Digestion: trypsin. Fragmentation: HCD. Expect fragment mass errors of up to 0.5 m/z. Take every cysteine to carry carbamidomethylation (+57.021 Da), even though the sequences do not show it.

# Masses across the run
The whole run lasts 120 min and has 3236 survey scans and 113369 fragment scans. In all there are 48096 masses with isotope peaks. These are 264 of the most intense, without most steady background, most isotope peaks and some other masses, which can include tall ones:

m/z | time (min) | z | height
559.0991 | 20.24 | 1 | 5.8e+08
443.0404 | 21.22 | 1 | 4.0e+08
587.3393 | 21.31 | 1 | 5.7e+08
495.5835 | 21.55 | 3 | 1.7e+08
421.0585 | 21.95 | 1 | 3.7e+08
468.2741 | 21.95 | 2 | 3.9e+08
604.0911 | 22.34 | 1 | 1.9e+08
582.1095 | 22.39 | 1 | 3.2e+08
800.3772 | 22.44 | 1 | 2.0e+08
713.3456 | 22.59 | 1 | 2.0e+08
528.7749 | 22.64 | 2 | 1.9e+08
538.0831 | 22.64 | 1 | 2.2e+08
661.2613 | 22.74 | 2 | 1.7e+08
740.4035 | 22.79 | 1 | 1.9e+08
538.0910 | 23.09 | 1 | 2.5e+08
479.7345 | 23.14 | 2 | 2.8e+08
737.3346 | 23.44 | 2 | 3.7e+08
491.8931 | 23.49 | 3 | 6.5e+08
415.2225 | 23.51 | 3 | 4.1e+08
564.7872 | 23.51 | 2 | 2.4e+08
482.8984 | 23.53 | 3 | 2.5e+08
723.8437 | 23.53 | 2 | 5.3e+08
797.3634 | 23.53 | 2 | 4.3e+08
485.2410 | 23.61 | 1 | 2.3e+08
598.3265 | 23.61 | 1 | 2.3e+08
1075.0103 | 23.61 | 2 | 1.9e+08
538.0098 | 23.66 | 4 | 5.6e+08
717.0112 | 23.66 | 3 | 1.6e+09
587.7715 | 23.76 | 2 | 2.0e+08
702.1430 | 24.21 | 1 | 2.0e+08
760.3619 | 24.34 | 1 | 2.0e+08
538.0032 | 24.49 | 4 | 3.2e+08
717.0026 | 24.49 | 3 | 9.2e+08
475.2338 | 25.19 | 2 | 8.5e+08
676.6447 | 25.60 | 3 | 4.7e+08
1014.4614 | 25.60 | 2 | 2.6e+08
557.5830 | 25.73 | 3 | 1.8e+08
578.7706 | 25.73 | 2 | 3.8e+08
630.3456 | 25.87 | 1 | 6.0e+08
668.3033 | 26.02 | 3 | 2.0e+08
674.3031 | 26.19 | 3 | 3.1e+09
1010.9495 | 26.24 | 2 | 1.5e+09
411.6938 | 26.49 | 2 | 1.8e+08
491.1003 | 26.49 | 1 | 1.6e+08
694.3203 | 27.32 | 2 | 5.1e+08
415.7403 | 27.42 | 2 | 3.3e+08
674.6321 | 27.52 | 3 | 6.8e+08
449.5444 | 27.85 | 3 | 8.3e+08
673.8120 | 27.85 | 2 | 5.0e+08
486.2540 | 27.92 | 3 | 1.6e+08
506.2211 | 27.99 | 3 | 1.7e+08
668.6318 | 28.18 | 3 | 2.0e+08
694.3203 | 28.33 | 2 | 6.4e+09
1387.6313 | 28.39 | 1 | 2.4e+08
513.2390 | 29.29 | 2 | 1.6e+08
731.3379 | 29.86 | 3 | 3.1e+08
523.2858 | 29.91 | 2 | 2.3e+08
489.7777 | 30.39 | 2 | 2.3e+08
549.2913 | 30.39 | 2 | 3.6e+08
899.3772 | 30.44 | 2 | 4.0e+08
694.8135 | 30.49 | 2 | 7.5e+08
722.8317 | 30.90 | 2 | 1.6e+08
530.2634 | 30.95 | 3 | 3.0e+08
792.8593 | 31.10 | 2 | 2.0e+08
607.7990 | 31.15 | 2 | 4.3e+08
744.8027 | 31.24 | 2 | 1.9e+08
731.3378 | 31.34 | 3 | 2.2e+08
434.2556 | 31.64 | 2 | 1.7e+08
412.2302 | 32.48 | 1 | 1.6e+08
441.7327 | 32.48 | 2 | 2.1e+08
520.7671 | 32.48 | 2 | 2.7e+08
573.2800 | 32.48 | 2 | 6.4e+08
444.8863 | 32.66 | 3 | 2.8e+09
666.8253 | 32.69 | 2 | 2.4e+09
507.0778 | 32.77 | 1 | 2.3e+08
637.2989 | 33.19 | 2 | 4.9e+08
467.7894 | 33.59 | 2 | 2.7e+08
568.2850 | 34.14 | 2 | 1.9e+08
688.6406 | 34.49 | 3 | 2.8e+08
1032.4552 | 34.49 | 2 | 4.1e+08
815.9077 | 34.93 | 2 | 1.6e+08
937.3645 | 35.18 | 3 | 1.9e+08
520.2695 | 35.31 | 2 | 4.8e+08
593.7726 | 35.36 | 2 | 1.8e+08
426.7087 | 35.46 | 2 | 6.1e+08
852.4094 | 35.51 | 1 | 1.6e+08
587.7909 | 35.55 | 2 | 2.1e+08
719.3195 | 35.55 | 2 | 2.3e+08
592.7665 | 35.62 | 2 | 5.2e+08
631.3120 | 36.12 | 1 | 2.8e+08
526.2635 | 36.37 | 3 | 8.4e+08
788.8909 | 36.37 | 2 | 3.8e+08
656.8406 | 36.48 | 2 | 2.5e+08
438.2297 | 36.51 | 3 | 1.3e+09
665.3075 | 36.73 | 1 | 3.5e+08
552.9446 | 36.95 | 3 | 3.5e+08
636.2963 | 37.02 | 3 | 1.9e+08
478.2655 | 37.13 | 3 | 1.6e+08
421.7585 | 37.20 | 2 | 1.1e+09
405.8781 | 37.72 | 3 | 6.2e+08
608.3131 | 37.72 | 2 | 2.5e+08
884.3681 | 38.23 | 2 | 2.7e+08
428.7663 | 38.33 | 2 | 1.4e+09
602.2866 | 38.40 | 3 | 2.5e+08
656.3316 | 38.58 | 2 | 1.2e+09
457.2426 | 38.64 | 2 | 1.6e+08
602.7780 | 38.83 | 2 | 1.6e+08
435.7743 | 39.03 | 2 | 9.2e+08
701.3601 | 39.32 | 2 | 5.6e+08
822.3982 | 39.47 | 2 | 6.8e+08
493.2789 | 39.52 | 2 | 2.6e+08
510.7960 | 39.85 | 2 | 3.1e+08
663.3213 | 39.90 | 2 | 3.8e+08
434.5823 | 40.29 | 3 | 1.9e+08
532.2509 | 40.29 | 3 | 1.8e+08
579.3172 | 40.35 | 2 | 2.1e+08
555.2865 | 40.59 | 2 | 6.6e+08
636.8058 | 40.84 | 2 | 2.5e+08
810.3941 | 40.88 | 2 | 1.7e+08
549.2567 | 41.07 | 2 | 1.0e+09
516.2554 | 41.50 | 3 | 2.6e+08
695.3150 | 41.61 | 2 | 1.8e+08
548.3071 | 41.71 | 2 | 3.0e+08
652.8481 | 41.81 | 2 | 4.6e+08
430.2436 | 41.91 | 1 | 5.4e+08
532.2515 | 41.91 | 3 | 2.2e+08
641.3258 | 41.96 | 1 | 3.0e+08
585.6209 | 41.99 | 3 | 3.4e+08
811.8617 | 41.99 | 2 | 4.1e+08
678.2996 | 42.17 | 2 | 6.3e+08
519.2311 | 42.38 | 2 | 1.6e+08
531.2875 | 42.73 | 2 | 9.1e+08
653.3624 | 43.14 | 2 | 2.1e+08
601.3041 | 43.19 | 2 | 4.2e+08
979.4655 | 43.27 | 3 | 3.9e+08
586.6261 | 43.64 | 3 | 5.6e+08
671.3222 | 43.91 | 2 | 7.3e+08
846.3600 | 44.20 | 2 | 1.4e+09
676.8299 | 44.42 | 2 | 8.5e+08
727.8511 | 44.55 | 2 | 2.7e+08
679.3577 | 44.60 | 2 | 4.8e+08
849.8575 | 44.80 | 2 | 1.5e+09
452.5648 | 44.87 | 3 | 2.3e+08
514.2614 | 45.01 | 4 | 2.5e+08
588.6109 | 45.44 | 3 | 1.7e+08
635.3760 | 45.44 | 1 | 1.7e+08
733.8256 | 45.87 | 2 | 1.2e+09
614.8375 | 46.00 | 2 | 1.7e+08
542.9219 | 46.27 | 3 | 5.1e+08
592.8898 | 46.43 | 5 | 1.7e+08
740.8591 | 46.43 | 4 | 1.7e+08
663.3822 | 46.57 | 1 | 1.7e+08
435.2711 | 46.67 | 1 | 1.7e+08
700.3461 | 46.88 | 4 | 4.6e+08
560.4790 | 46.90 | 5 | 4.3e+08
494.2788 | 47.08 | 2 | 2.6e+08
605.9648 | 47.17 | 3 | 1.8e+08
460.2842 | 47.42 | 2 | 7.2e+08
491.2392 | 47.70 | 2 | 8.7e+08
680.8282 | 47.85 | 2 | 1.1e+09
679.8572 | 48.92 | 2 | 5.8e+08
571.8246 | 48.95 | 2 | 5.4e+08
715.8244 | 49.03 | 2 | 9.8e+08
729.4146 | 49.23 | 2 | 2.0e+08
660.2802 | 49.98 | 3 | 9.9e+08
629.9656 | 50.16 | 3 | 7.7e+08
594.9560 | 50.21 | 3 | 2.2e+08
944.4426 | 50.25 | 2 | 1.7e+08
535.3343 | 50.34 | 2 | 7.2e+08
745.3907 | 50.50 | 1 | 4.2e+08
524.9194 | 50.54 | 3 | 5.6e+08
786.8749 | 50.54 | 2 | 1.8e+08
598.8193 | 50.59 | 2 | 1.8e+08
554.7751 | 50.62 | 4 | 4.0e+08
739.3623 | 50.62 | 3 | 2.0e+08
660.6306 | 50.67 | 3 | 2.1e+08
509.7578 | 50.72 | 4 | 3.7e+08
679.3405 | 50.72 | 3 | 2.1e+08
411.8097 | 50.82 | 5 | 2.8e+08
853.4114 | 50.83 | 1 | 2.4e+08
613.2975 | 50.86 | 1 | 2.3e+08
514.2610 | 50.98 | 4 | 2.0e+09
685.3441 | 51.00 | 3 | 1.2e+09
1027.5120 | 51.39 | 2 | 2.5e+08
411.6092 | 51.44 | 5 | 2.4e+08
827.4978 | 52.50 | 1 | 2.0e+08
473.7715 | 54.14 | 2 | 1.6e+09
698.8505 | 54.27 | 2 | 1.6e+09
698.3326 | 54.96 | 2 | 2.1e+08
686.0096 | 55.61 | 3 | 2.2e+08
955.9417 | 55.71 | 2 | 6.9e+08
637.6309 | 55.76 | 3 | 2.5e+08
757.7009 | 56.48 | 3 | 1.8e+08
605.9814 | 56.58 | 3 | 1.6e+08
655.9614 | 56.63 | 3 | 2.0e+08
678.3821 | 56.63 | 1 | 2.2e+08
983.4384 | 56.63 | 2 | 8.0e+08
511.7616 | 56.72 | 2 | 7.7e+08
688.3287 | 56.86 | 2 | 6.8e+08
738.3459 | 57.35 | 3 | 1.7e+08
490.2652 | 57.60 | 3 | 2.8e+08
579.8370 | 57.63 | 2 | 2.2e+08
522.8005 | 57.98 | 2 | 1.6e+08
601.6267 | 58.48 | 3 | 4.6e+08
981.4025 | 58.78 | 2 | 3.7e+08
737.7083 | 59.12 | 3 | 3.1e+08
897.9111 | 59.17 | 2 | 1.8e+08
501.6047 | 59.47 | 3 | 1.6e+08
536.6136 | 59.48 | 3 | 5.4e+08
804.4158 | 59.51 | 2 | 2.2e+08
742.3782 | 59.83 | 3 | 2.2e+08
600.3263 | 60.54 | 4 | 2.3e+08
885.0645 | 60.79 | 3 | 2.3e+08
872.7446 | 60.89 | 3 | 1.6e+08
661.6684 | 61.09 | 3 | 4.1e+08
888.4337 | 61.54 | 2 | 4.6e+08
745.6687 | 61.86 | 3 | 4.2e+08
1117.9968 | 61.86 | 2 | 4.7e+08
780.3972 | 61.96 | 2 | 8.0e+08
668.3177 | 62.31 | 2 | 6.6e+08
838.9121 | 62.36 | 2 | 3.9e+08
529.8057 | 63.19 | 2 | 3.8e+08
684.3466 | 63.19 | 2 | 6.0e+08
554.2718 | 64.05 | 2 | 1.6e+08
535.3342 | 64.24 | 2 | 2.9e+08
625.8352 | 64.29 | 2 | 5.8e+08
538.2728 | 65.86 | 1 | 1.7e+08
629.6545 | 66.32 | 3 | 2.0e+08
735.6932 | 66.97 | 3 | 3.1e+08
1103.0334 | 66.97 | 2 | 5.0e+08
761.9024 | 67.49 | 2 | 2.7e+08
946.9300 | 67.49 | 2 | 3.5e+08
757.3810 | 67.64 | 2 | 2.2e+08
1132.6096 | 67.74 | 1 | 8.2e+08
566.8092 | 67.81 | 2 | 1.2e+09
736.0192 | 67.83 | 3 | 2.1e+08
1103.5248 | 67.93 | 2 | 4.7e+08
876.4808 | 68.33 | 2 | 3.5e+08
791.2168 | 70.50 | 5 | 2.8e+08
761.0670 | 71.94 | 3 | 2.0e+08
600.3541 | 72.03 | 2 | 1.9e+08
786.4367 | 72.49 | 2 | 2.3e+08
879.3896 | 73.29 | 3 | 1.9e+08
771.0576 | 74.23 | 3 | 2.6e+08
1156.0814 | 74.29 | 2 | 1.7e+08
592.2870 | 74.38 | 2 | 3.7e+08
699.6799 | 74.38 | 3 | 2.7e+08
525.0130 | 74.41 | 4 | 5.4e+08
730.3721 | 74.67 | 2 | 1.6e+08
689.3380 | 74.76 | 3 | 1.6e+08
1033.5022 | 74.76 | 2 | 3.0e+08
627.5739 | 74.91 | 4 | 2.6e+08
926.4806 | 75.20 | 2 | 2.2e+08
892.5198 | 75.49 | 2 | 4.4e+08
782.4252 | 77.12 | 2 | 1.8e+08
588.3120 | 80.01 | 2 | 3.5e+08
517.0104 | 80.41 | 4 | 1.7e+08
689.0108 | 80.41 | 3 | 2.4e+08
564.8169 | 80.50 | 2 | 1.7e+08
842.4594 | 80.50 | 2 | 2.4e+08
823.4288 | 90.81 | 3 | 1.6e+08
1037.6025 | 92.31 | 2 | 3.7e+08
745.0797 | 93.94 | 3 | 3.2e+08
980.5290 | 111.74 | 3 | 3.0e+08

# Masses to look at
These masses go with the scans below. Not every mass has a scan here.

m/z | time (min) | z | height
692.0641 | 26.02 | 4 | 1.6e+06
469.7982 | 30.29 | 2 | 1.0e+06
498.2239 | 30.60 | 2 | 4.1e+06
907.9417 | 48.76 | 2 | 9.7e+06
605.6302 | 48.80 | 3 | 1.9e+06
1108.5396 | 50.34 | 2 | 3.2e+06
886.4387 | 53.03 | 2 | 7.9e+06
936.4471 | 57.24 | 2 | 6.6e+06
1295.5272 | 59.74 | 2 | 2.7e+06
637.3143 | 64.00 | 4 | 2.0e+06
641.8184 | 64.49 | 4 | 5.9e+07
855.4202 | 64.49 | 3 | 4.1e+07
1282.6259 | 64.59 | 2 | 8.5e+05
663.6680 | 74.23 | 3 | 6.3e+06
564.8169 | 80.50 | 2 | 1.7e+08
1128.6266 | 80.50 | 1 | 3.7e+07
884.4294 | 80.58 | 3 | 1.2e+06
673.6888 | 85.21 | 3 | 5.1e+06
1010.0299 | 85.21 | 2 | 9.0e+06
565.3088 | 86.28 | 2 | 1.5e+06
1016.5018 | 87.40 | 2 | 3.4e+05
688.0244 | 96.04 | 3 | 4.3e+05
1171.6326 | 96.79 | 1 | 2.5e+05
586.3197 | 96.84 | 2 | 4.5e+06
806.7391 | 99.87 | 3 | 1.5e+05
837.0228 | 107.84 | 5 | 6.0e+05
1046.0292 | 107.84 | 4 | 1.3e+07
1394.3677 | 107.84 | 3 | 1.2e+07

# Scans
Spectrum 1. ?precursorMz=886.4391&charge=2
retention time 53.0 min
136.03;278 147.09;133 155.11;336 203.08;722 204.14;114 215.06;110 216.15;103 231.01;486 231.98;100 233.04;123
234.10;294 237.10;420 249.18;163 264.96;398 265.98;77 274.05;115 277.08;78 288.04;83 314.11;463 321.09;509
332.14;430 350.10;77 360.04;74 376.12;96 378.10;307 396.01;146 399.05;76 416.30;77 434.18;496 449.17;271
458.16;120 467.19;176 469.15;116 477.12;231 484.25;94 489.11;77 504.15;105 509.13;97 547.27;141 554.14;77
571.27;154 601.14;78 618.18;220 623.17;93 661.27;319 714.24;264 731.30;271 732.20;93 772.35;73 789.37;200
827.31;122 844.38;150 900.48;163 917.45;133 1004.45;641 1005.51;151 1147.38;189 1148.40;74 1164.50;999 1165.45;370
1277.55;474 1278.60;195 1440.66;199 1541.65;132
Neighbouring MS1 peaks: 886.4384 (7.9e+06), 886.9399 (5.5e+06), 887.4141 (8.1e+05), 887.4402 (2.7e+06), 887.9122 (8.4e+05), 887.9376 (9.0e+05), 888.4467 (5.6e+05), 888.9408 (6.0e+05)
Peptide: VMTYICSQQNILSSK, confident, 99%
Fragment matches: 136.03 imm Y, 147.09 y1, 203.08 a2, 231.01 b2, 234.10 y2, 314.11 b3-H2O, 321.09 y3, 332.14 b3, 416.30 y4-H2O, 434.18 y4, 467.19 a4, 477.12 b4-H2O, 547.27 y5, 661.27 y6, 772.35 y7-NH3, 789.37 y7, 827.31 a7, 900.48 y8-NH3, 917.45 y8, 1004.45 y9, 1005.51 y9 isotope, 1147.38 y10-NH3, 1148.40 y10-NH3 isotope, 1164.50 y10, 1165.45 y10 isotope, 1277.55 y11, 1278.60 y11 isotope, 1440.66 y12, 1541.65 y13

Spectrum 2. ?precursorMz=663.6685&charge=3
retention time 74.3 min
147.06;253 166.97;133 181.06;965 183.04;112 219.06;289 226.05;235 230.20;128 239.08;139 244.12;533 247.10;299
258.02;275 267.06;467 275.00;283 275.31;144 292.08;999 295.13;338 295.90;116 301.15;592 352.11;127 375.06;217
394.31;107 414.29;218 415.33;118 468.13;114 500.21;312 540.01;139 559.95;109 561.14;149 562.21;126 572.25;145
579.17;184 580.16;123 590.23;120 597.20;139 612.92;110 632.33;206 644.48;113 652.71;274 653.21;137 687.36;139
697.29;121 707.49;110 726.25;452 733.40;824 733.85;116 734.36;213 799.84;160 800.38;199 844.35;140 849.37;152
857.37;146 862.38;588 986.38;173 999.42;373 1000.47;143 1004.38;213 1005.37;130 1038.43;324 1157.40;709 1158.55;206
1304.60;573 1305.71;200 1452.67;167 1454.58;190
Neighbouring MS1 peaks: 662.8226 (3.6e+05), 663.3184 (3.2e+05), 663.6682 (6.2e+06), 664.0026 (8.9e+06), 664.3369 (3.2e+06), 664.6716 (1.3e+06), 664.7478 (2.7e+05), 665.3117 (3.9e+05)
Peptide: YQVFFFGTHETAFLGPK, confident, 99%
Fragment matches: 147.06 y1, 226.05 y2-H2O, 244.12 y2, 275.00 b2-NH3, 292.08 b2, 301.15 y3, 414.29 y4, 500.21 y9++, 579.17 y11++, 632.33 y6, 652.71 y12++, 726.25 y13++, 733.40 y7, 800.38 y14++, 849.37 y15++, 862.38 y8, 999.42 y9, 1000.47 y9 isotope, 1157.40 y11, 1158.55 y11 isotope, 1304.60 y12, 1305.71 y12 isotope

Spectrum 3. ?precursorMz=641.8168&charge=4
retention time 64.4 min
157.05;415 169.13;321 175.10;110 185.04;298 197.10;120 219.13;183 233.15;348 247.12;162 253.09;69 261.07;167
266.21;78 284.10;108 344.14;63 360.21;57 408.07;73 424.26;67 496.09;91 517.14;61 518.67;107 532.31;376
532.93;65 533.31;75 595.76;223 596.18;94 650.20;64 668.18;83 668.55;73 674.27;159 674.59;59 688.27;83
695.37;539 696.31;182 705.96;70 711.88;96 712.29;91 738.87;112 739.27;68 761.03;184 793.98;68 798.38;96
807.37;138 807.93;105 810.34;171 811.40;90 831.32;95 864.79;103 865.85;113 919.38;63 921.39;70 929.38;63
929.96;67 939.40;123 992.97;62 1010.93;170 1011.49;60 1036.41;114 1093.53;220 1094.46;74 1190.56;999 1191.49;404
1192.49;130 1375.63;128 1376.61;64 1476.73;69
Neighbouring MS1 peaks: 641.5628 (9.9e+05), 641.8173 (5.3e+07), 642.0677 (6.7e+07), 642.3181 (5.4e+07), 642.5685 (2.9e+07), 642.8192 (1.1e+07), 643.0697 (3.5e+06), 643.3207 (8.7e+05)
Peptide: SPVFLYEDHTGKPGPEDYPLFR, confident, 99%
Fragment matches: 157.05 a2 or y1-H2O, 175.10 y1, 185.04 b2, 266.21 b3-H2O, 284.10 b3, 518.67 y8++, 532.31 y4, 595.76 y10++ or b10++, 674.27 y17+++, 688.27 y12++ or b12++, 695.37 y5, 696.31 y5 isotope, 712.29 y18+++, 738.87 y13++, 761.03 y19+++, 793.98 y20+++, 798.38 y14-H2O++, 807.37 y14++, 810.34 y6, 811.40 y6 isotope, 864.79 y15++, 921.39 y7-H2O, 929.38 y16++, 939.40 y7, 1010.93 y17++, 1036.41 y8, 1093.53 y9, 1094.46 y9 isotope, 1190.56 y10, 1191.49 y10 isotope, 1375.63 y12, 1376.61 y12 isotope, 1476.73 y13

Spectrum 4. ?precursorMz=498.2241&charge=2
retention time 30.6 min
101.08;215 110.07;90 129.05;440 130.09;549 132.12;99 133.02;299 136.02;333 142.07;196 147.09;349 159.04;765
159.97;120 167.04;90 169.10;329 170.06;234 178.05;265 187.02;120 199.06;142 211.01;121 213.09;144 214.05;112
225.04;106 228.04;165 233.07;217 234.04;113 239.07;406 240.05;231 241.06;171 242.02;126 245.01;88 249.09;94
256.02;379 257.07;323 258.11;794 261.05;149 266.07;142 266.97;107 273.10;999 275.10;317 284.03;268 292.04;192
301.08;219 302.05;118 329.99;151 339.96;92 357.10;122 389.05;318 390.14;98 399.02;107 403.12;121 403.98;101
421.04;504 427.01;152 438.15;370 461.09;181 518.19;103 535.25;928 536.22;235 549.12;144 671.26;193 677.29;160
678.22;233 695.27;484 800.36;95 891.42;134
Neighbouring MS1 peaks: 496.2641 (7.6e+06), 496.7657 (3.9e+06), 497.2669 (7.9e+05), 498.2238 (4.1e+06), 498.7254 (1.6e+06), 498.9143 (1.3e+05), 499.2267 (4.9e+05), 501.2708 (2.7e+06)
Peptide: NWCPYQK, confident, 99%
Fragment matches: 129.05 y1-H2O, 130.09 y1-NH3, 136.02 imm Y, 147.09 y1, 159.04 imm W, 258.11 y2-NH3, 273.10 a2, 275.10 y2, 284.03 b2-NH3, 301.08 b2, 438.15 y3, 461.09 b3, 518.19 y4-NH3, 535.25 y4, 536.22 y4 isotope, 678.22 y5-NH3, 695.27 y5

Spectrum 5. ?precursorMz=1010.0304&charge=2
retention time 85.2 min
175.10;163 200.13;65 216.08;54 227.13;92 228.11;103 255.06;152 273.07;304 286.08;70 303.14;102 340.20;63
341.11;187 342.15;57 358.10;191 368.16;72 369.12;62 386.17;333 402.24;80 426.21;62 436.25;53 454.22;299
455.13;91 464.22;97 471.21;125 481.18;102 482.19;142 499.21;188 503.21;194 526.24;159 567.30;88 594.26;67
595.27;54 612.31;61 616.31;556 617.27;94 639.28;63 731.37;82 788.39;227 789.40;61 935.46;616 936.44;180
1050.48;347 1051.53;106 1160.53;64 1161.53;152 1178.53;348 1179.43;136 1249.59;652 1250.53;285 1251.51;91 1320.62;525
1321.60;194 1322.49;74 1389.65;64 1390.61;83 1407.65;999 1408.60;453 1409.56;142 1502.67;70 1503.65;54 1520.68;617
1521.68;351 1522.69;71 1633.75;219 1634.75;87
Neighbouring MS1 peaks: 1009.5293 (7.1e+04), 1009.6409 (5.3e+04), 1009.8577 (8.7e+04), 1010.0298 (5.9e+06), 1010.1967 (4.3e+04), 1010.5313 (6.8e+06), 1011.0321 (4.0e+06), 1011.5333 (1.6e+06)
Peptide: GTNLLLSAAQDFGDITVQR, confident, 99%
Fragment matches: 175.10 y1, 255.06 b3-H2O, 273.07 b3, 286.08 y2-NH3, 303.14 y2, 358.10 a4, 368.16 b4-H2O, 386.17 b4, 402.24 y3, 471.21 a5, 481.18 b5-H2O, 482.19 b5-NH3, 499.21 b5, 503.21 y4, 526.24 y9++, 594.26 b6-H2O, 612.31 b6, 616.31 y5, 617.27 y5 isotope, 731.37 y6, 788.39 y7, 789.40 y7 isotope, 935.46 y8, 936.44 y8 isotope, 1050.48 y9, 1051.53 y9 isotope, 1160.53 y10-H2O, 1161.53 y10-NH3, 1178.53 y10, 1179.43 y10 isotope, 1249.59 y11, 1250.53 y11 isotope, 1320.62 y12, 1321.60 y12 isotope, 1389.65 y13-H2O, 1390.61 y13-NH3, 1407.65 y13, 1408.60 y13 isotope, 1502.67 y14-H2O, 1520.68 y14, 1521.68 y14 isotope, 1633.75 y15, 1634.75 y15 isotope

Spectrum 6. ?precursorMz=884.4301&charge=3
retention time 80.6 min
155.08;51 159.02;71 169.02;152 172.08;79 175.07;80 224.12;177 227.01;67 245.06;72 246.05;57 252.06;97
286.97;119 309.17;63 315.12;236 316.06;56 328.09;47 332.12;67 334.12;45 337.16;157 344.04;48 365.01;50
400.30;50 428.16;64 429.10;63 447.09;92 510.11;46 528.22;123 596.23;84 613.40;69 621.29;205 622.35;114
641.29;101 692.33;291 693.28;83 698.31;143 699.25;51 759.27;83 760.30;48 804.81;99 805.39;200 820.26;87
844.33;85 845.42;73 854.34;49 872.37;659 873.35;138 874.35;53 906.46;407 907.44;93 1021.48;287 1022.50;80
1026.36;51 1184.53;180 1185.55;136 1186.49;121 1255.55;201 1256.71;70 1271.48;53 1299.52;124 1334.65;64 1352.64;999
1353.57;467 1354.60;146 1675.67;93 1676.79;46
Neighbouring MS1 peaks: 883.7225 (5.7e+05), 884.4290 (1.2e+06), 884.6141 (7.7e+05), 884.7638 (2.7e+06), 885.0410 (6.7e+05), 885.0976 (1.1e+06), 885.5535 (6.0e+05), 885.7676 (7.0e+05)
Peptide: unidentified

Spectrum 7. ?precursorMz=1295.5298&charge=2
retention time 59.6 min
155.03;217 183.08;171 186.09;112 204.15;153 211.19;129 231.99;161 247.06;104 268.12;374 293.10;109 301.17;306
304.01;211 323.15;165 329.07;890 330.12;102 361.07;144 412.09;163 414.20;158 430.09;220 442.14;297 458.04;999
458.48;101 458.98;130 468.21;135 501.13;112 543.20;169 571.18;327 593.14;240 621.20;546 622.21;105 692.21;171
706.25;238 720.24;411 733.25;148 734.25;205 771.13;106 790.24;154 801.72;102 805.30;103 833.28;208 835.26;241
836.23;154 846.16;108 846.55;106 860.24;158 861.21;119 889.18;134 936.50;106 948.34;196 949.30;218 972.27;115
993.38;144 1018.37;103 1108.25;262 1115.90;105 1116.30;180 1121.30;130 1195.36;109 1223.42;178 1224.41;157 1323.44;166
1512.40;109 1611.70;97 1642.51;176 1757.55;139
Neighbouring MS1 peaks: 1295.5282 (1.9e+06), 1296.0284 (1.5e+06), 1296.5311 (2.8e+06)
Peptide: none found

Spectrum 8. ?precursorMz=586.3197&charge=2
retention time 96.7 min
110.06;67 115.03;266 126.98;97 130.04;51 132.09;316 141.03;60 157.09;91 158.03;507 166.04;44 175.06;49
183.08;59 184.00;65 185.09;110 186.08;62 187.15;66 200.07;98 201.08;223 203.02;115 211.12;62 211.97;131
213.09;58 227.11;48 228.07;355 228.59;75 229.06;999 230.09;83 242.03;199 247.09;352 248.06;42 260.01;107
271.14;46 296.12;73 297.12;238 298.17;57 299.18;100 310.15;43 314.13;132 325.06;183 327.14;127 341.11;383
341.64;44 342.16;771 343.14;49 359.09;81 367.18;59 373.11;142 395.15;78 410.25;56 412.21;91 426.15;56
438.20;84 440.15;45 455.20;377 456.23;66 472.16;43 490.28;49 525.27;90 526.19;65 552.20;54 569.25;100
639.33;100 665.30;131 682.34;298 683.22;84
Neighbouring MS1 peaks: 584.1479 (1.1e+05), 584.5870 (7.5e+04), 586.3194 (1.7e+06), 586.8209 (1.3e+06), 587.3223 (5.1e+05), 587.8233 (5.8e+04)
Peptide: (carb)-NALLNLVGSDL, probable, 85%
Fragment matches: 130.04 a1, 132.09 y1, 158.03 b1, 201.08 a2, 211.12 b2-H2O, 211.97 b2-NH3, 229.06 b2, 247.09 y2, 314.13 a3, 325.06 b3-NH3, 342.16 b3, 373.11 y4-H2O, 438.20 b4-NH3, 455.20 b4, 456.23 b4 isotope, 472.16 y5-H2O, 490.28 y5, 552.20 b5-NH3, 569.25 b5, 665.30 b6-NH3, 682.34 b6, 683.22 b6 isotope

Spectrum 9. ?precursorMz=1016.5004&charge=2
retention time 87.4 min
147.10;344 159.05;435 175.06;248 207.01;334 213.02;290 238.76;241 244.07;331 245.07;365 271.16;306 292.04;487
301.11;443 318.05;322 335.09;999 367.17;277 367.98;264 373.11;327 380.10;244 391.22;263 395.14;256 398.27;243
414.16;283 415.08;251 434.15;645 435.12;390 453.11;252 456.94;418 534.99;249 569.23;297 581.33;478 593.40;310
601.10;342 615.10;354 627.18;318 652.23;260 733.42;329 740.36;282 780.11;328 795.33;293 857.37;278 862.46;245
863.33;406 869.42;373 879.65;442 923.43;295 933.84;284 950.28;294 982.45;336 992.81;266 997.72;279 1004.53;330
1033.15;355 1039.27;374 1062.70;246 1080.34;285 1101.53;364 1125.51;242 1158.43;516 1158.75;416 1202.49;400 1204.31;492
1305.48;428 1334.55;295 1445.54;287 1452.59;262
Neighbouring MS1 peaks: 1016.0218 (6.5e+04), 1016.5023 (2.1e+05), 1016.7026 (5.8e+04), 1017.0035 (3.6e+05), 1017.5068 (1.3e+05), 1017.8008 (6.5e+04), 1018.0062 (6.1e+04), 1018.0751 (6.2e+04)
Against scan 2, the neutral mass is about 43.00 Da heavier. Recurring here: scan 2's y1, y2, y3, y4, y7 and y8. Shifted by that mass: that scan's b2 to 335.09.
Peptide: (carb)-YQVFFFGTHETAFLGPK, probable, 90%
Fragment matches: 147.10 y1, 207.01 b1, 244.07 y2, 301.11 y3, 318.05 b2-NH3, 335.09 b2, 414.16 y4, 434.15 b3, 581.33 b4, 733.42 y7, 857.37 b6-H2O, 862.46 y8

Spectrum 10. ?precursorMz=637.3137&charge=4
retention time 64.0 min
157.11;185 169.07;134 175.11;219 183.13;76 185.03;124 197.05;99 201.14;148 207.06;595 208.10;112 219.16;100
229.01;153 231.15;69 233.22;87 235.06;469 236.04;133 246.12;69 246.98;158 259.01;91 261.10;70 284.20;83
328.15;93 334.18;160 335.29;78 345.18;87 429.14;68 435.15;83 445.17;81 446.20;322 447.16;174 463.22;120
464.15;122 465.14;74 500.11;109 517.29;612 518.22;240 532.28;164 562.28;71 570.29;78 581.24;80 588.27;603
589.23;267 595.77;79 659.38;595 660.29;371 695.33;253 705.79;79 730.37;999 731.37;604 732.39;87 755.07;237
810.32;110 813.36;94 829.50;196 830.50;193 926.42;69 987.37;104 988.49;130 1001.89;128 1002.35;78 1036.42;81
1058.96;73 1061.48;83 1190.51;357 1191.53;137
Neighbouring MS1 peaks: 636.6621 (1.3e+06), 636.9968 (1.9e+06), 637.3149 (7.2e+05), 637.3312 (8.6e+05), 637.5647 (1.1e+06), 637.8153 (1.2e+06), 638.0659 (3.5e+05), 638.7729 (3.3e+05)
Peptide: SPVFLYED(-h2o)HTGKPGPEDYPLFR, possible, 45% or SPVFLYEDHT(-h2o)GKPGPEDYPLFR, unlikely, 30% or SPVFLYE(-h2o)DHTGKPGPEDYPLFR, unlikely, 10%
The fragments leave the site open.
Fragment matches (best match): 157.11 a2 or y1-H2O, 175.11 y1, 185.03 b2, 284.20 b3, 435.15 y3, 532.28 y4, 595.77 y10++, 695.33 y5, 810.32 y6, 926.42 b17++, 1001.89 y17++, 1036.42 y8, 1058.96 y18++, 1190.51 y10, 1191.53 y10 isotope

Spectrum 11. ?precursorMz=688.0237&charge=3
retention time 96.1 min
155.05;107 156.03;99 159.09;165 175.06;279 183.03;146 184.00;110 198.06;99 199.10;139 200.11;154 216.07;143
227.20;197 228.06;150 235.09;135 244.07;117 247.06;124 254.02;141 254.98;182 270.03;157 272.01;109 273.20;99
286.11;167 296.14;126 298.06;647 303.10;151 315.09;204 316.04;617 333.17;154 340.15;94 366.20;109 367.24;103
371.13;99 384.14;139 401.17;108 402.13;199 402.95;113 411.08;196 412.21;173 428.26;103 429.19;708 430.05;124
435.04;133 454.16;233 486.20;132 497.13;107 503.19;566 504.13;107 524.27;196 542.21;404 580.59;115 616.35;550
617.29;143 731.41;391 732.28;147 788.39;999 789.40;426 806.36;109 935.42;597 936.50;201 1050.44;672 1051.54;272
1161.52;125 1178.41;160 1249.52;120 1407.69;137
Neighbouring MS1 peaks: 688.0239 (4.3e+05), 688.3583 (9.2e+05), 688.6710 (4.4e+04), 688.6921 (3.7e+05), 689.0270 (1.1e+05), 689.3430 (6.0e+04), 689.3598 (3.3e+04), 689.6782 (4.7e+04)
Compared with scan 5, the neutral mass is about 43.00 Da heavier. The peaks in common include scan 5's y5, y6, y7, y8, y9, y10, y11 and y13. Moved by the same mass: scan 5's b3 to 316.04, b4 to 429.19, b5 to 542.21.
Peptide: (carb)-GTNLLLSAAQDFGDITVQR, likely, 75%
Fragment matches: 175.06 y1, 286.11 y2-NH3, 298.06 b3-H2O, 303.10 y2, 316.04 b3, 366.20 y6++, 384.14 y3-H2O, 401.17 a4, 402.13 y3, 411.08 b4-H2O, 429.19 b4, 430.05 b4 isotope, 486.20 y4-NH3, 503.19 y4, 504.13 y4 isotope, 524.27 b5-H2O, 542.21 b5, 616.35 y5, 617.29 y5 isotope, 731.41 y6, 732.28 y6 isotope, 788.39 y7, 789.40 y7 isotope, 935.42 y8, 936.50 y8 isotope, 1050.44 y9, 1051.54 y9 isotope, 1161.52 y10-NH3, 1178.41 y10, 1249.52 y11, 1407.69 y13

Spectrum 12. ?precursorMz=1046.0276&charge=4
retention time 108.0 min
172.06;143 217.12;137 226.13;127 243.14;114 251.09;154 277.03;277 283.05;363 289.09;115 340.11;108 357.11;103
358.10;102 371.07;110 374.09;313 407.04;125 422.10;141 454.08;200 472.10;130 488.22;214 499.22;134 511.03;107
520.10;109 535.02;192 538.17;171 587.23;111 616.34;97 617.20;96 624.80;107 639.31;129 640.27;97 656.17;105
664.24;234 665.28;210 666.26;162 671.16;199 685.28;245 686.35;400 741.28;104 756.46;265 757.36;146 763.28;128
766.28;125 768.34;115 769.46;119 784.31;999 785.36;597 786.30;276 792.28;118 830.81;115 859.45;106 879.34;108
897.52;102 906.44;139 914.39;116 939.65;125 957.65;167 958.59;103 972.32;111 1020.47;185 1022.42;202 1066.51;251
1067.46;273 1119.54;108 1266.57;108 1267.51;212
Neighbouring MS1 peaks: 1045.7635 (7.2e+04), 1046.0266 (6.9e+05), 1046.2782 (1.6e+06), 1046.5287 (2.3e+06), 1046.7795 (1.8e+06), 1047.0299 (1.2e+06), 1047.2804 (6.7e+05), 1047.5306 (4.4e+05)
Peptide: LHTDAFVPGQPFELQFLVLENEYQVFVNNKPICQF, probable, 90%
Fragment matches: 251.09 b2, 277.03 y2-NH3, 454.08 y3, 538.17 b5, 664.24 y5, 685.28 b6, 766.28 b7-H2O, 784.31 b7, 785.36 b7 isotope, 792.28 y6, 906.44 y7, 914.39 b16++, 1020.47 y8, 1066.51 b10, 1119.54 y9, 1266.57 y10

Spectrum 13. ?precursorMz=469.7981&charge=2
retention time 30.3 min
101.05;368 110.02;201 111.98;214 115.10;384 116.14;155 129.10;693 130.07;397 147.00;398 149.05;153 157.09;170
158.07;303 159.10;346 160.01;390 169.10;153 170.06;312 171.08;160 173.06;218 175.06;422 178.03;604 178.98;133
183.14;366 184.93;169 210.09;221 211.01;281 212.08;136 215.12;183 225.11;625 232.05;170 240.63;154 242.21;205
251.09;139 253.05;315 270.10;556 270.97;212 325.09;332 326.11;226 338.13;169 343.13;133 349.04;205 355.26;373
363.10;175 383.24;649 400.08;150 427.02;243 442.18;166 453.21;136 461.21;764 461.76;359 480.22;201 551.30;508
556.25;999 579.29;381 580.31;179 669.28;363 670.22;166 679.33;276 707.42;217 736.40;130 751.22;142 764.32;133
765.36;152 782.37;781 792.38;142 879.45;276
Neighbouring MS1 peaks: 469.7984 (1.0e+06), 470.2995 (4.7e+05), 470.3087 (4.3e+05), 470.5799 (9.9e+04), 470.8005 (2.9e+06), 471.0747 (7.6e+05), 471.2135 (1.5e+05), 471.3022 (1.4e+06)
Peptide: RLLPVQGR, confident, 99%
Fragment matches: 129.10 a1, 157.09 y1-H2O, 175.06 y1, 232.05 y2, 242.21 a2, 253.05 b2-NH3, 270.10 b2, 343.13 y3-NH3, 355.26 a3, 383.24 b3, 442.18 y4-NH3, 480.22 b4, 556.25 y5, 579.29 b5, 580.31 b5 isotope, 669.28 y6, 670.22 y6 isotope, 707.42 b6, 736.40 a7, 764.32 b7, 765.36 y7-NH3, 782.37 y7

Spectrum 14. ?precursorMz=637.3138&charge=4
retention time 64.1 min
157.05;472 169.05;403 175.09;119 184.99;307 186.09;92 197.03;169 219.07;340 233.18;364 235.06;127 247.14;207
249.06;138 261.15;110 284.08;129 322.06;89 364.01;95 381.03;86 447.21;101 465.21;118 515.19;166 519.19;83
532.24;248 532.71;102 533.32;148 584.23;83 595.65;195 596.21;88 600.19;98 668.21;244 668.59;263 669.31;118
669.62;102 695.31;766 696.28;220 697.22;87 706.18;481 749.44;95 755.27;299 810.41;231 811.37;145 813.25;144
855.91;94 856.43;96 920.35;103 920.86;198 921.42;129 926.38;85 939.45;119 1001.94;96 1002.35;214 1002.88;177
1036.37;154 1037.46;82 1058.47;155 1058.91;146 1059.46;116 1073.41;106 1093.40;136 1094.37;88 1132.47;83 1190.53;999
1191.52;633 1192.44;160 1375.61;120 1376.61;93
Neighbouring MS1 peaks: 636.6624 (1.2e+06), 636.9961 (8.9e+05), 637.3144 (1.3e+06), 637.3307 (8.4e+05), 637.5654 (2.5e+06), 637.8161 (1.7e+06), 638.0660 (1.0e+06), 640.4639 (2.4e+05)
Against scan 3, the neutral mass is about 18.01 Da lighter. The peaks in common include scan 3's y4, y5, y6, y7, y8, y9, y10 and y12. Moved by the same mass, divided by the ion's charge: that scan's y15++ to 855.91, y16++ to 920.86, y17++ to 1001.94, y17+++ to 668.59, y18+++ to 706.18.
Peptide: SPVFLYED(-h2o)HTGKPGPEDYPLFR, likely, 70% or SPVFLYEDHT(-h2o)GKPGPEDYPLFR, unlikely, 15%
The fragments leave the site open.
Fragment matches (best match): 157.05 a2 or y1-H2O, 175.09 y1, 184.99 b2, 284.08 b3, 322.06 y2, 515.19 y4-NH3, 532.24 y4, 668.59 y17+++, 695.31 y5, 696.28 y5 isotope, 706.18 y18+++, 810.41 y6, 811.37 y6 isotope, 855.91 y15++, 920.86 y16++, 921.42 y7-H2O, 926.38 b17++, 939.45 y7, 1001.94 y17++, 1036.37 y8, 1037.46 y8 isotope, 1058.47 y18++, 1093.40 y9, 1094.37 y9 isotope, 1132.47 y19++, 1190.53 y10, 1191.52 y10 isotope, 1375.61 y12, 1376.61 y12 isotope

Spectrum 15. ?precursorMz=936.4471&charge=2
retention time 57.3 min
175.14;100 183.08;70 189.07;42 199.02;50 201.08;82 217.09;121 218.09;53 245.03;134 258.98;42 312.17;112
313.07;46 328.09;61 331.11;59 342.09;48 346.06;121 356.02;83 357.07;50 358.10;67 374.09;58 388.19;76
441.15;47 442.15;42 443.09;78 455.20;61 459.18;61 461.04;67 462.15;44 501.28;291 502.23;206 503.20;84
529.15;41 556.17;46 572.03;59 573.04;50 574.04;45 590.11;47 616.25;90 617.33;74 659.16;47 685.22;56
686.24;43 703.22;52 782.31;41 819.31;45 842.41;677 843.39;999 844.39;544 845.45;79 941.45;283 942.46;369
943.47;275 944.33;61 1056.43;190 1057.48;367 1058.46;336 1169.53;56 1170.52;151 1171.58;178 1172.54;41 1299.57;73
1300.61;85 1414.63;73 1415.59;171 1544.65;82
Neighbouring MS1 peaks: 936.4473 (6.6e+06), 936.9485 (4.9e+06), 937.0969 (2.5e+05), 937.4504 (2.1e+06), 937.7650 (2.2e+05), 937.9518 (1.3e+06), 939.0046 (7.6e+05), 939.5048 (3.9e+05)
Peptide: ISEEDELDVPEDINVR, confident, 99%
Fragment matches: 175.14 y1, 183.08 b2-H2O, 201.08 b2, 312.17 b3-H2O, 388.19 y3, 441.15 b4-H2O, 459.18 b4, 501.28 y4, 556.17 b5-H2O, 616.25 y5, 685.22 b6-H2O, 703.22 b6, 842.41 y7, 941.45 y8, 1056.43 y9, 1169.53 y10

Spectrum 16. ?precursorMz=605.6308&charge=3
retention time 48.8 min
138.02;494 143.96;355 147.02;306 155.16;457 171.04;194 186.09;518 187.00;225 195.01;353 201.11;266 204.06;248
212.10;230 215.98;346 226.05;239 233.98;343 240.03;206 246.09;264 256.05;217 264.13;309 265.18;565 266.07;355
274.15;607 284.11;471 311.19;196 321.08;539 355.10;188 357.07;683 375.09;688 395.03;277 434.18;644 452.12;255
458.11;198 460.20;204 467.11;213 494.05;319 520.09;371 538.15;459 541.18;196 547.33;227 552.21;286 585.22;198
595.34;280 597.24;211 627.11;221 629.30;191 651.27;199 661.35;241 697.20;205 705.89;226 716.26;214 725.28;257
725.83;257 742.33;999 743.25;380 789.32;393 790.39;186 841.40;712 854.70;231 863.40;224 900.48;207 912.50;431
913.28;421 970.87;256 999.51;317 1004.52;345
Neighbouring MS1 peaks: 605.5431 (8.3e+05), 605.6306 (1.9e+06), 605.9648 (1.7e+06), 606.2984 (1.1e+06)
Against scan 1, the neutral mass is about 43.01 Da heavier. Recurring here: that scan's y1, y2, y3, y4, y5, y6, y7 and y9. Moved by the same mass: scan 1's b3 to 375.09.
Peptide: (carb)-VMTYICSQQNILSSK, probable, 90%
Fragment matches: 147.02 y1, 233.98 y2, 246.09 a2, 256.05 b2-H2O, 274.15 b2 or y5++, 321.08 y3, 357.07 b3-H2O, 375.09 b3, 395.03 y7++, 434.18 y4, 538.15 b4, 547.33 y5, 651.27 b5, 661.35 y6, 789.32 y7, 790.39 y7 isotope, 1004.52 y9

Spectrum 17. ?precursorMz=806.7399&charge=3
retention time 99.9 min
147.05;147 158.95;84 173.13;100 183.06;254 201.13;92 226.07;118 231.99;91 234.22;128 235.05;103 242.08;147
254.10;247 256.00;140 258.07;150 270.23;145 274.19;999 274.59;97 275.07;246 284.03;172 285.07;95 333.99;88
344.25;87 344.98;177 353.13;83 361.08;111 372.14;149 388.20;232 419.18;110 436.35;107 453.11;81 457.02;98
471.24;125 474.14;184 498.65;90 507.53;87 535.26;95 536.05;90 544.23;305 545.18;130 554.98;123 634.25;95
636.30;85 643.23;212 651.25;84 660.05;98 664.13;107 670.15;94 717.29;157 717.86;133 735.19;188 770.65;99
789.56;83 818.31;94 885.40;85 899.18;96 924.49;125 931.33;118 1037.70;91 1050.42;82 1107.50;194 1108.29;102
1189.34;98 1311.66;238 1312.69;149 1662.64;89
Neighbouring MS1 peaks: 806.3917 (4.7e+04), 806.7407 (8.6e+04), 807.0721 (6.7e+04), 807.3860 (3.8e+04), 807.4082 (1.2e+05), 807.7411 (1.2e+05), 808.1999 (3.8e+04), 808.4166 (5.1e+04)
Peptide: (ac)-ACAEYSFHVPSLEELVGVLQK, confident, 99%
Fragment matches: 147.05 y1, 173.13 b3++, 256.00 b2-H2O, 258.07 y2-NH3, 274.19 b2, 275.07 y2, 344.98 b3, 388.20 y3, 474.14 b4, 544.23 y5, 545.18 y5 isotope, 643.23 y6 or y17-H2O+++, 885.40 y8, 1037.70 y18++, 1107.50 b9, 1311.66 y12, 1312.69 y12 isotope, 1662.64 b14

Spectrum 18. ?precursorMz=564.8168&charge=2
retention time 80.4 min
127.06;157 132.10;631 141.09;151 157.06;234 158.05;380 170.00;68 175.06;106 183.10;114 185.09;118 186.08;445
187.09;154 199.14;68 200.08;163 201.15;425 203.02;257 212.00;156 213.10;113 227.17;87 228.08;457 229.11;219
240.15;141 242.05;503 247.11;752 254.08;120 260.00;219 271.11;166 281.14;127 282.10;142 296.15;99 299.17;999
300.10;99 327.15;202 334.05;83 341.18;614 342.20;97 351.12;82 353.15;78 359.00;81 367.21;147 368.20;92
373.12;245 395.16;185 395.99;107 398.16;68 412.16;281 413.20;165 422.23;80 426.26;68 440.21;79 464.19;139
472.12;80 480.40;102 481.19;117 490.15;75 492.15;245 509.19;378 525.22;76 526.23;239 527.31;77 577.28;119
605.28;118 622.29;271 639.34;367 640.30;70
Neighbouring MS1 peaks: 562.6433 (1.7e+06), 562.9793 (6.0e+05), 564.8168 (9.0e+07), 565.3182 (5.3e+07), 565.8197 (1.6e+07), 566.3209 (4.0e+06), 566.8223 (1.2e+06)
Against scan 8, the neutral mass is about 43.01 Da lighter. The peaks in common include scan 8's y1, y2 and y5. Moved by the same mass: that scan's b2 to 186.08, b3 to 299.17, b4 to 412.16, b5 to 526.23, b6 to 639.34.
Peptide: NALLNLVGSDL, confident, 99%
Fragment matches: 132.10 y1, 158.05 a2, 186.08 b2, 247.11 y2, 271.11 a3, 281.14 b3-H2O, 282.10 b3-NH3, 299.17 b3, 334.05 y3, 373.12 y4-H2O, 395.16 b4-NH3, 412.16 b4, 490.15 y5, 526.23 b5, 527.31 b5 isotope, 622.29 b6-NH3, 639.34 b6, 640.30 b6 isotope

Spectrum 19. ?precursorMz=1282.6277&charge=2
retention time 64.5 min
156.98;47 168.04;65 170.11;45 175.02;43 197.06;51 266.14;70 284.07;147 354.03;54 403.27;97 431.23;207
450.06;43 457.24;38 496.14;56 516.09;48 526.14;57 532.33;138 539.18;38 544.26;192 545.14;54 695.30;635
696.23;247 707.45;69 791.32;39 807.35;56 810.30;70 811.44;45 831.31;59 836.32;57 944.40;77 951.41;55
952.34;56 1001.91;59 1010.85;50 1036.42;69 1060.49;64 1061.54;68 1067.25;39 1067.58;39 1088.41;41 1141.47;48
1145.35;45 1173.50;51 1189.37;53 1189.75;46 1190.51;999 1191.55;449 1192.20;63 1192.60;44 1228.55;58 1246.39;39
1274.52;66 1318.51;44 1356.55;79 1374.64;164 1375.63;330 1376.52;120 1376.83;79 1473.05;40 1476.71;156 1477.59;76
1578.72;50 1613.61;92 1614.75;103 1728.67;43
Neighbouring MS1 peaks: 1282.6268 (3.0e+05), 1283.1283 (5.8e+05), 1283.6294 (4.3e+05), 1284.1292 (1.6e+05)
Same neutral mass as scan 3, at another charge and at about the same time. The peaks in common include scan 3's y5, y6, y8, y10, y12, y13, y14++ and y17++.
Peptide: SPVFLYEDHTGKPGPEDYPLFR, confident, 99%
Fragment matches: 168.04 b2-NH3, 175.02 y1, 266.14 b3-H2O, 284.07 b3, 403.27 a4, 431.23 b4, 526.14 b5-H2O, 532.33 y4, 544.26 b5, 545.14 b5 isotope, 695.30 y5, 696.23 y5 isotope, 707.45 b6, 807.35 y14++, 810.30 y6, 811.44 y6 isotope, 836.32 b7, 951.41 b8, 1001.91 y17-H2O++, 1010.85 y17++, 1036.42 y8, 1060.49 a9, 1067.58 y18++, 1088.41 b9, 1173.50 y10-NH3, 1189.37 b10, 1190.51 y10, 1191.55 y10 isotope, 1228.55 b11-H2O, 1246.39 b11, 1318.51 y11, 1356.55 b12-H2O, 1374.64 b12, 1375.63 y12, 1376.52 y12 isotope, 1476.71 y13, 1477.59 y13 isotope, 1613.61 y14, 1614.75 y14 isotope, 1728.67 y15

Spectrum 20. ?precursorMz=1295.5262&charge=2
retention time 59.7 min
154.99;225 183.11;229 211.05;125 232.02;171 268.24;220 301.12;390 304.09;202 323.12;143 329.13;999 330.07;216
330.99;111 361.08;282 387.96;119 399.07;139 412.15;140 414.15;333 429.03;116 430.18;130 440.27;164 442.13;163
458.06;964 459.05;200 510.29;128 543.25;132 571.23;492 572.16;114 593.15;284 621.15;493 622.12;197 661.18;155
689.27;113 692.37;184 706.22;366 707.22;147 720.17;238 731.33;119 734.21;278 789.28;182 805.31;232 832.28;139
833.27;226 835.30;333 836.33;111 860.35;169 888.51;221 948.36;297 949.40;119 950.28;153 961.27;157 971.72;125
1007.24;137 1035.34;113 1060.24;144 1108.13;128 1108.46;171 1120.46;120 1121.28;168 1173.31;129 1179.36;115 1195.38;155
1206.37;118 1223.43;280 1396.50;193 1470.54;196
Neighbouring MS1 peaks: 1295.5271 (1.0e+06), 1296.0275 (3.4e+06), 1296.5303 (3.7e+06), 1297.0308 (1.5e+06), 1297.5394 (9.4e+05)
Peptide: no peptide assigned

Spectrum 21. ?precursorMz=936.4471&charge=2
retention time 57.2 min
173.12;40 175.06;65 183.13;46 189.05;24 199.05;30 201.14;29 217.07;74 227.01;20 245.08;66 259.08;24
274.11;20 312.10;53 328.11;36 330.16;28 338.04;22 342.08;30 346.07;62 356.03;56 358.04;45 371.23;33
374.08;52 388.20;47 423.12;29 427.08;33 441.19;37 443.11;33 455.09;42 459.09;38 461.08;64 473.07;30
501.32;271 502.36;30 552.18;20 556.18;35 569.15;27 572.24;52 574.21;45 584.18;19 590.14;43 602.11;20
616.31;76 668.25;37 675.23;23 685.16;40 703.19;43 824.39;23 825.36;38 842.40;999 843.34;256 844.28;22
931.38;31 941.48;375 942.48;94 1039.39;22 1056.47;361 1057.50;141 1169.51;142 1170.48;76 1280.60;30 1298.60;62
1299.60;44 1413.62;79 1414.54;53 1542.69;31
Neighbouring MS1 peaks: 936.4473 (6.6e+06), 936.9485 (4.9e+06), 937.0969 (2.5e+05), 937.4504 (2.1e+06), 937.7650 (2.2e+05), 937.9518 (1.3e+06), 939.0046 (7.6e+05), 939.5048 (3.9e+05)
The same precursor as scan 15 and at about the same time. Recurring here: that scan's y1, y3, y4, y5, y7, y8, y9 and y10.
Peptide: ISEEDELDVPEDINVR, confident, 99%
Fragment matches: 173.12 a2, 175.06 y1, 183.13 b2-H2O, 201.14 b2, 274.11 y2, 312.10 b3-H2O, 330.16 b3, 371.23 y3-NH3, 388.20 y3, 441.19 b4-H2O, 459.09 b4, 501.32 y4, 502.36 y4 isotope, 556.18 b5-H2O, 574.21 b5, 616.31 y5, 675.23 a6, 685.16 b6-H2O, 703.19 b6, 824.39 y7-H2O, 825.36 y7-NH3, 842.40 y7, 843.34 y7 isotope, 931.38 b8, 941.48 y8, 942.48 y8 isotope, 1039.39 y9-NH3, 1056.47 y9, 1057.50 y9 isotope, 1169.51 y10, 1170.48 y10 isotope, 1280.60 y11-H2O, 1298.60 y11, 1299.60 y11 isotope, 1413.62 y12, 1414.54 y12 isotope, 1542.69 y13

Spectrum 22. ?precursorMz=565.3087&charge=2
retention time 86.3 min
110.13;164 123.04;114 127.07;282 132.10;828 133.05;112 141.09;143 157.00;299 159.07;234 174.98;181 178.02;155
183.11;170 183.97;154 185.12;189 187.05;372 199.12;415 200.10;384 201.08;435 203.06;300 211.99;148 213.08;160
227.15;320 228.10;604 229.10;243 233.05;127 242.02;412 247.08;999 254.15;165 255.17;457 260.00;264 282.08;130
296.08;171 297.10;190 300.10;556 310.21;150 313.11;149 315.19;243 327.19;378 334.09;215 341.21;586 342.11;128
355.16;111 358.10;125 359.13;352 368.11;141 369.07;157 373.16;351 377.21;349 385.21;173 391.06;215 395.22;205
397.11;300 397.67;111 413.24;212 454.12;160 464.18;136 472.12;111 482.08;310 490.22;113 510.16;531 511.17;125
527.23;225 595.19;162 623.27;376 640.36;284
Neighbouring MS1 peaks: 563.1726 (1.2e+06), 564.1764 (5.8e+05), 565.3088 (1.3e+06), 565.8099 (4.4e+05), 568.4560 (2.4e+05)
Relative to scan 18, this peptide measures about 0.98 Da heavier. The peaks in common include that scan's y1, y2, y3 and y5.
Peptide: N(deam)ALLNLVGSDL, confident, 98%
Fragment matches: 132.10 y1, 159.07 a2, 187.05 b2, 247.08 y2, 282.08 b3-H2O, 300.10 b3, 334.09 y3, 385.21 a4, 391.06 y4, 395.22 b4-H2O, 413.24 b4, 490.22 y5, 527.23 b5, 640.36 b6

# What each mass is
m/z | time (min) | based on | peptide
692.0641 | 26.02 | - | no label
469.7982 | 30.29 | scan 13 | RLLPVQGR
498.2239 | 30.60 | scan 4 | NWCPYQK
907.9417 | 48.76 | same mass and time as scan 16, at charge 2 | (carb)-VMTYICSQQNILSSK
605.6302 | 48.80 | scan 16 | (carb)-VMTYICSQQNILSSK
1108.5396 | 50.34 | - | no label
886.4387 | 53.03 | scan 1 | VMTYICSQQNILSSK
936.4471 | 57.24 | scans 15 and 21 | ISEEDELDVPEDINVR
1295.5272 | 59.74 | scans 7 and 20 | no label
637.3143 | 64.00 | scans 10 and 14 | SPVFLYED(-h2o)HTGKPGPEDYPLFR (site uncertain)
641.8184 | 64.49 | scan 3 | SPVFLYEDHTGKPGPEDYPLFR
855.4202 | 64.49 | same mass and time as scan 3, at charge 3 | SPVFLYEDHTGKPGPEDYPLFR
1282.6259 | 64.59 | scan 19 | SPVFLYEDHTGKPGPEDYPLFR
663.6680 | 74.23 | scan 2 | YQVFFFGTHETAFLGPK
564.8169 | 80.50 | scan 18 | NALLNLVGSDL
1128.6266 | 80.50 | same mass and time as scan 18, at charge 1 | NALLNLVGSDL
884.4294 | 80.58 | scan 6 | no label
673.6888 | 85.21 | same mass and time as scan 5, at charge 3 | GTNLLLSAAQDFGDITVQR
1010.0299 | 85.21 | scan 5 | GTNLLLSAAQDFGDITVQR
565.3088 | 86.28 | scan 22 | N(deam)ALLNLVGSDL
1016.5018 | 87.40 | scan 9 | (carb)-YQVFFFGTHETAFLGPK
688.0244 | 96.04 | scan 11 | (carb)-GTNLLLSAAQDFGDITVQR (uncertain)
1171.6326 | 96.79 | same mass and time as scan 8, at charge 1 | (carb)-NALLNLVGSDL
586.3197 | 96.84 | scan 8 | (carb)-NALLNLVGSDL
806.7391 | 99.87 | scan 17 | (ac)-ACAEYSFHVPSLEELVGVLQK
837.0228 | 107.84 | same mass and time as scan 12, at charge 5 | LHTDAFVPGQPFELQFLVLENEYQVFVNNKPICQF
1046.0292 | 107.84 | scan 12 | LHTDAFVPGQPFELQFLVLENEYQVFVNNKPICQF
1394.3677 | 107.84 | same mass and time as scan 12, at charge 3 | LHTDAFVPGQPFELQFLVLENEYQVFVNNKPICQF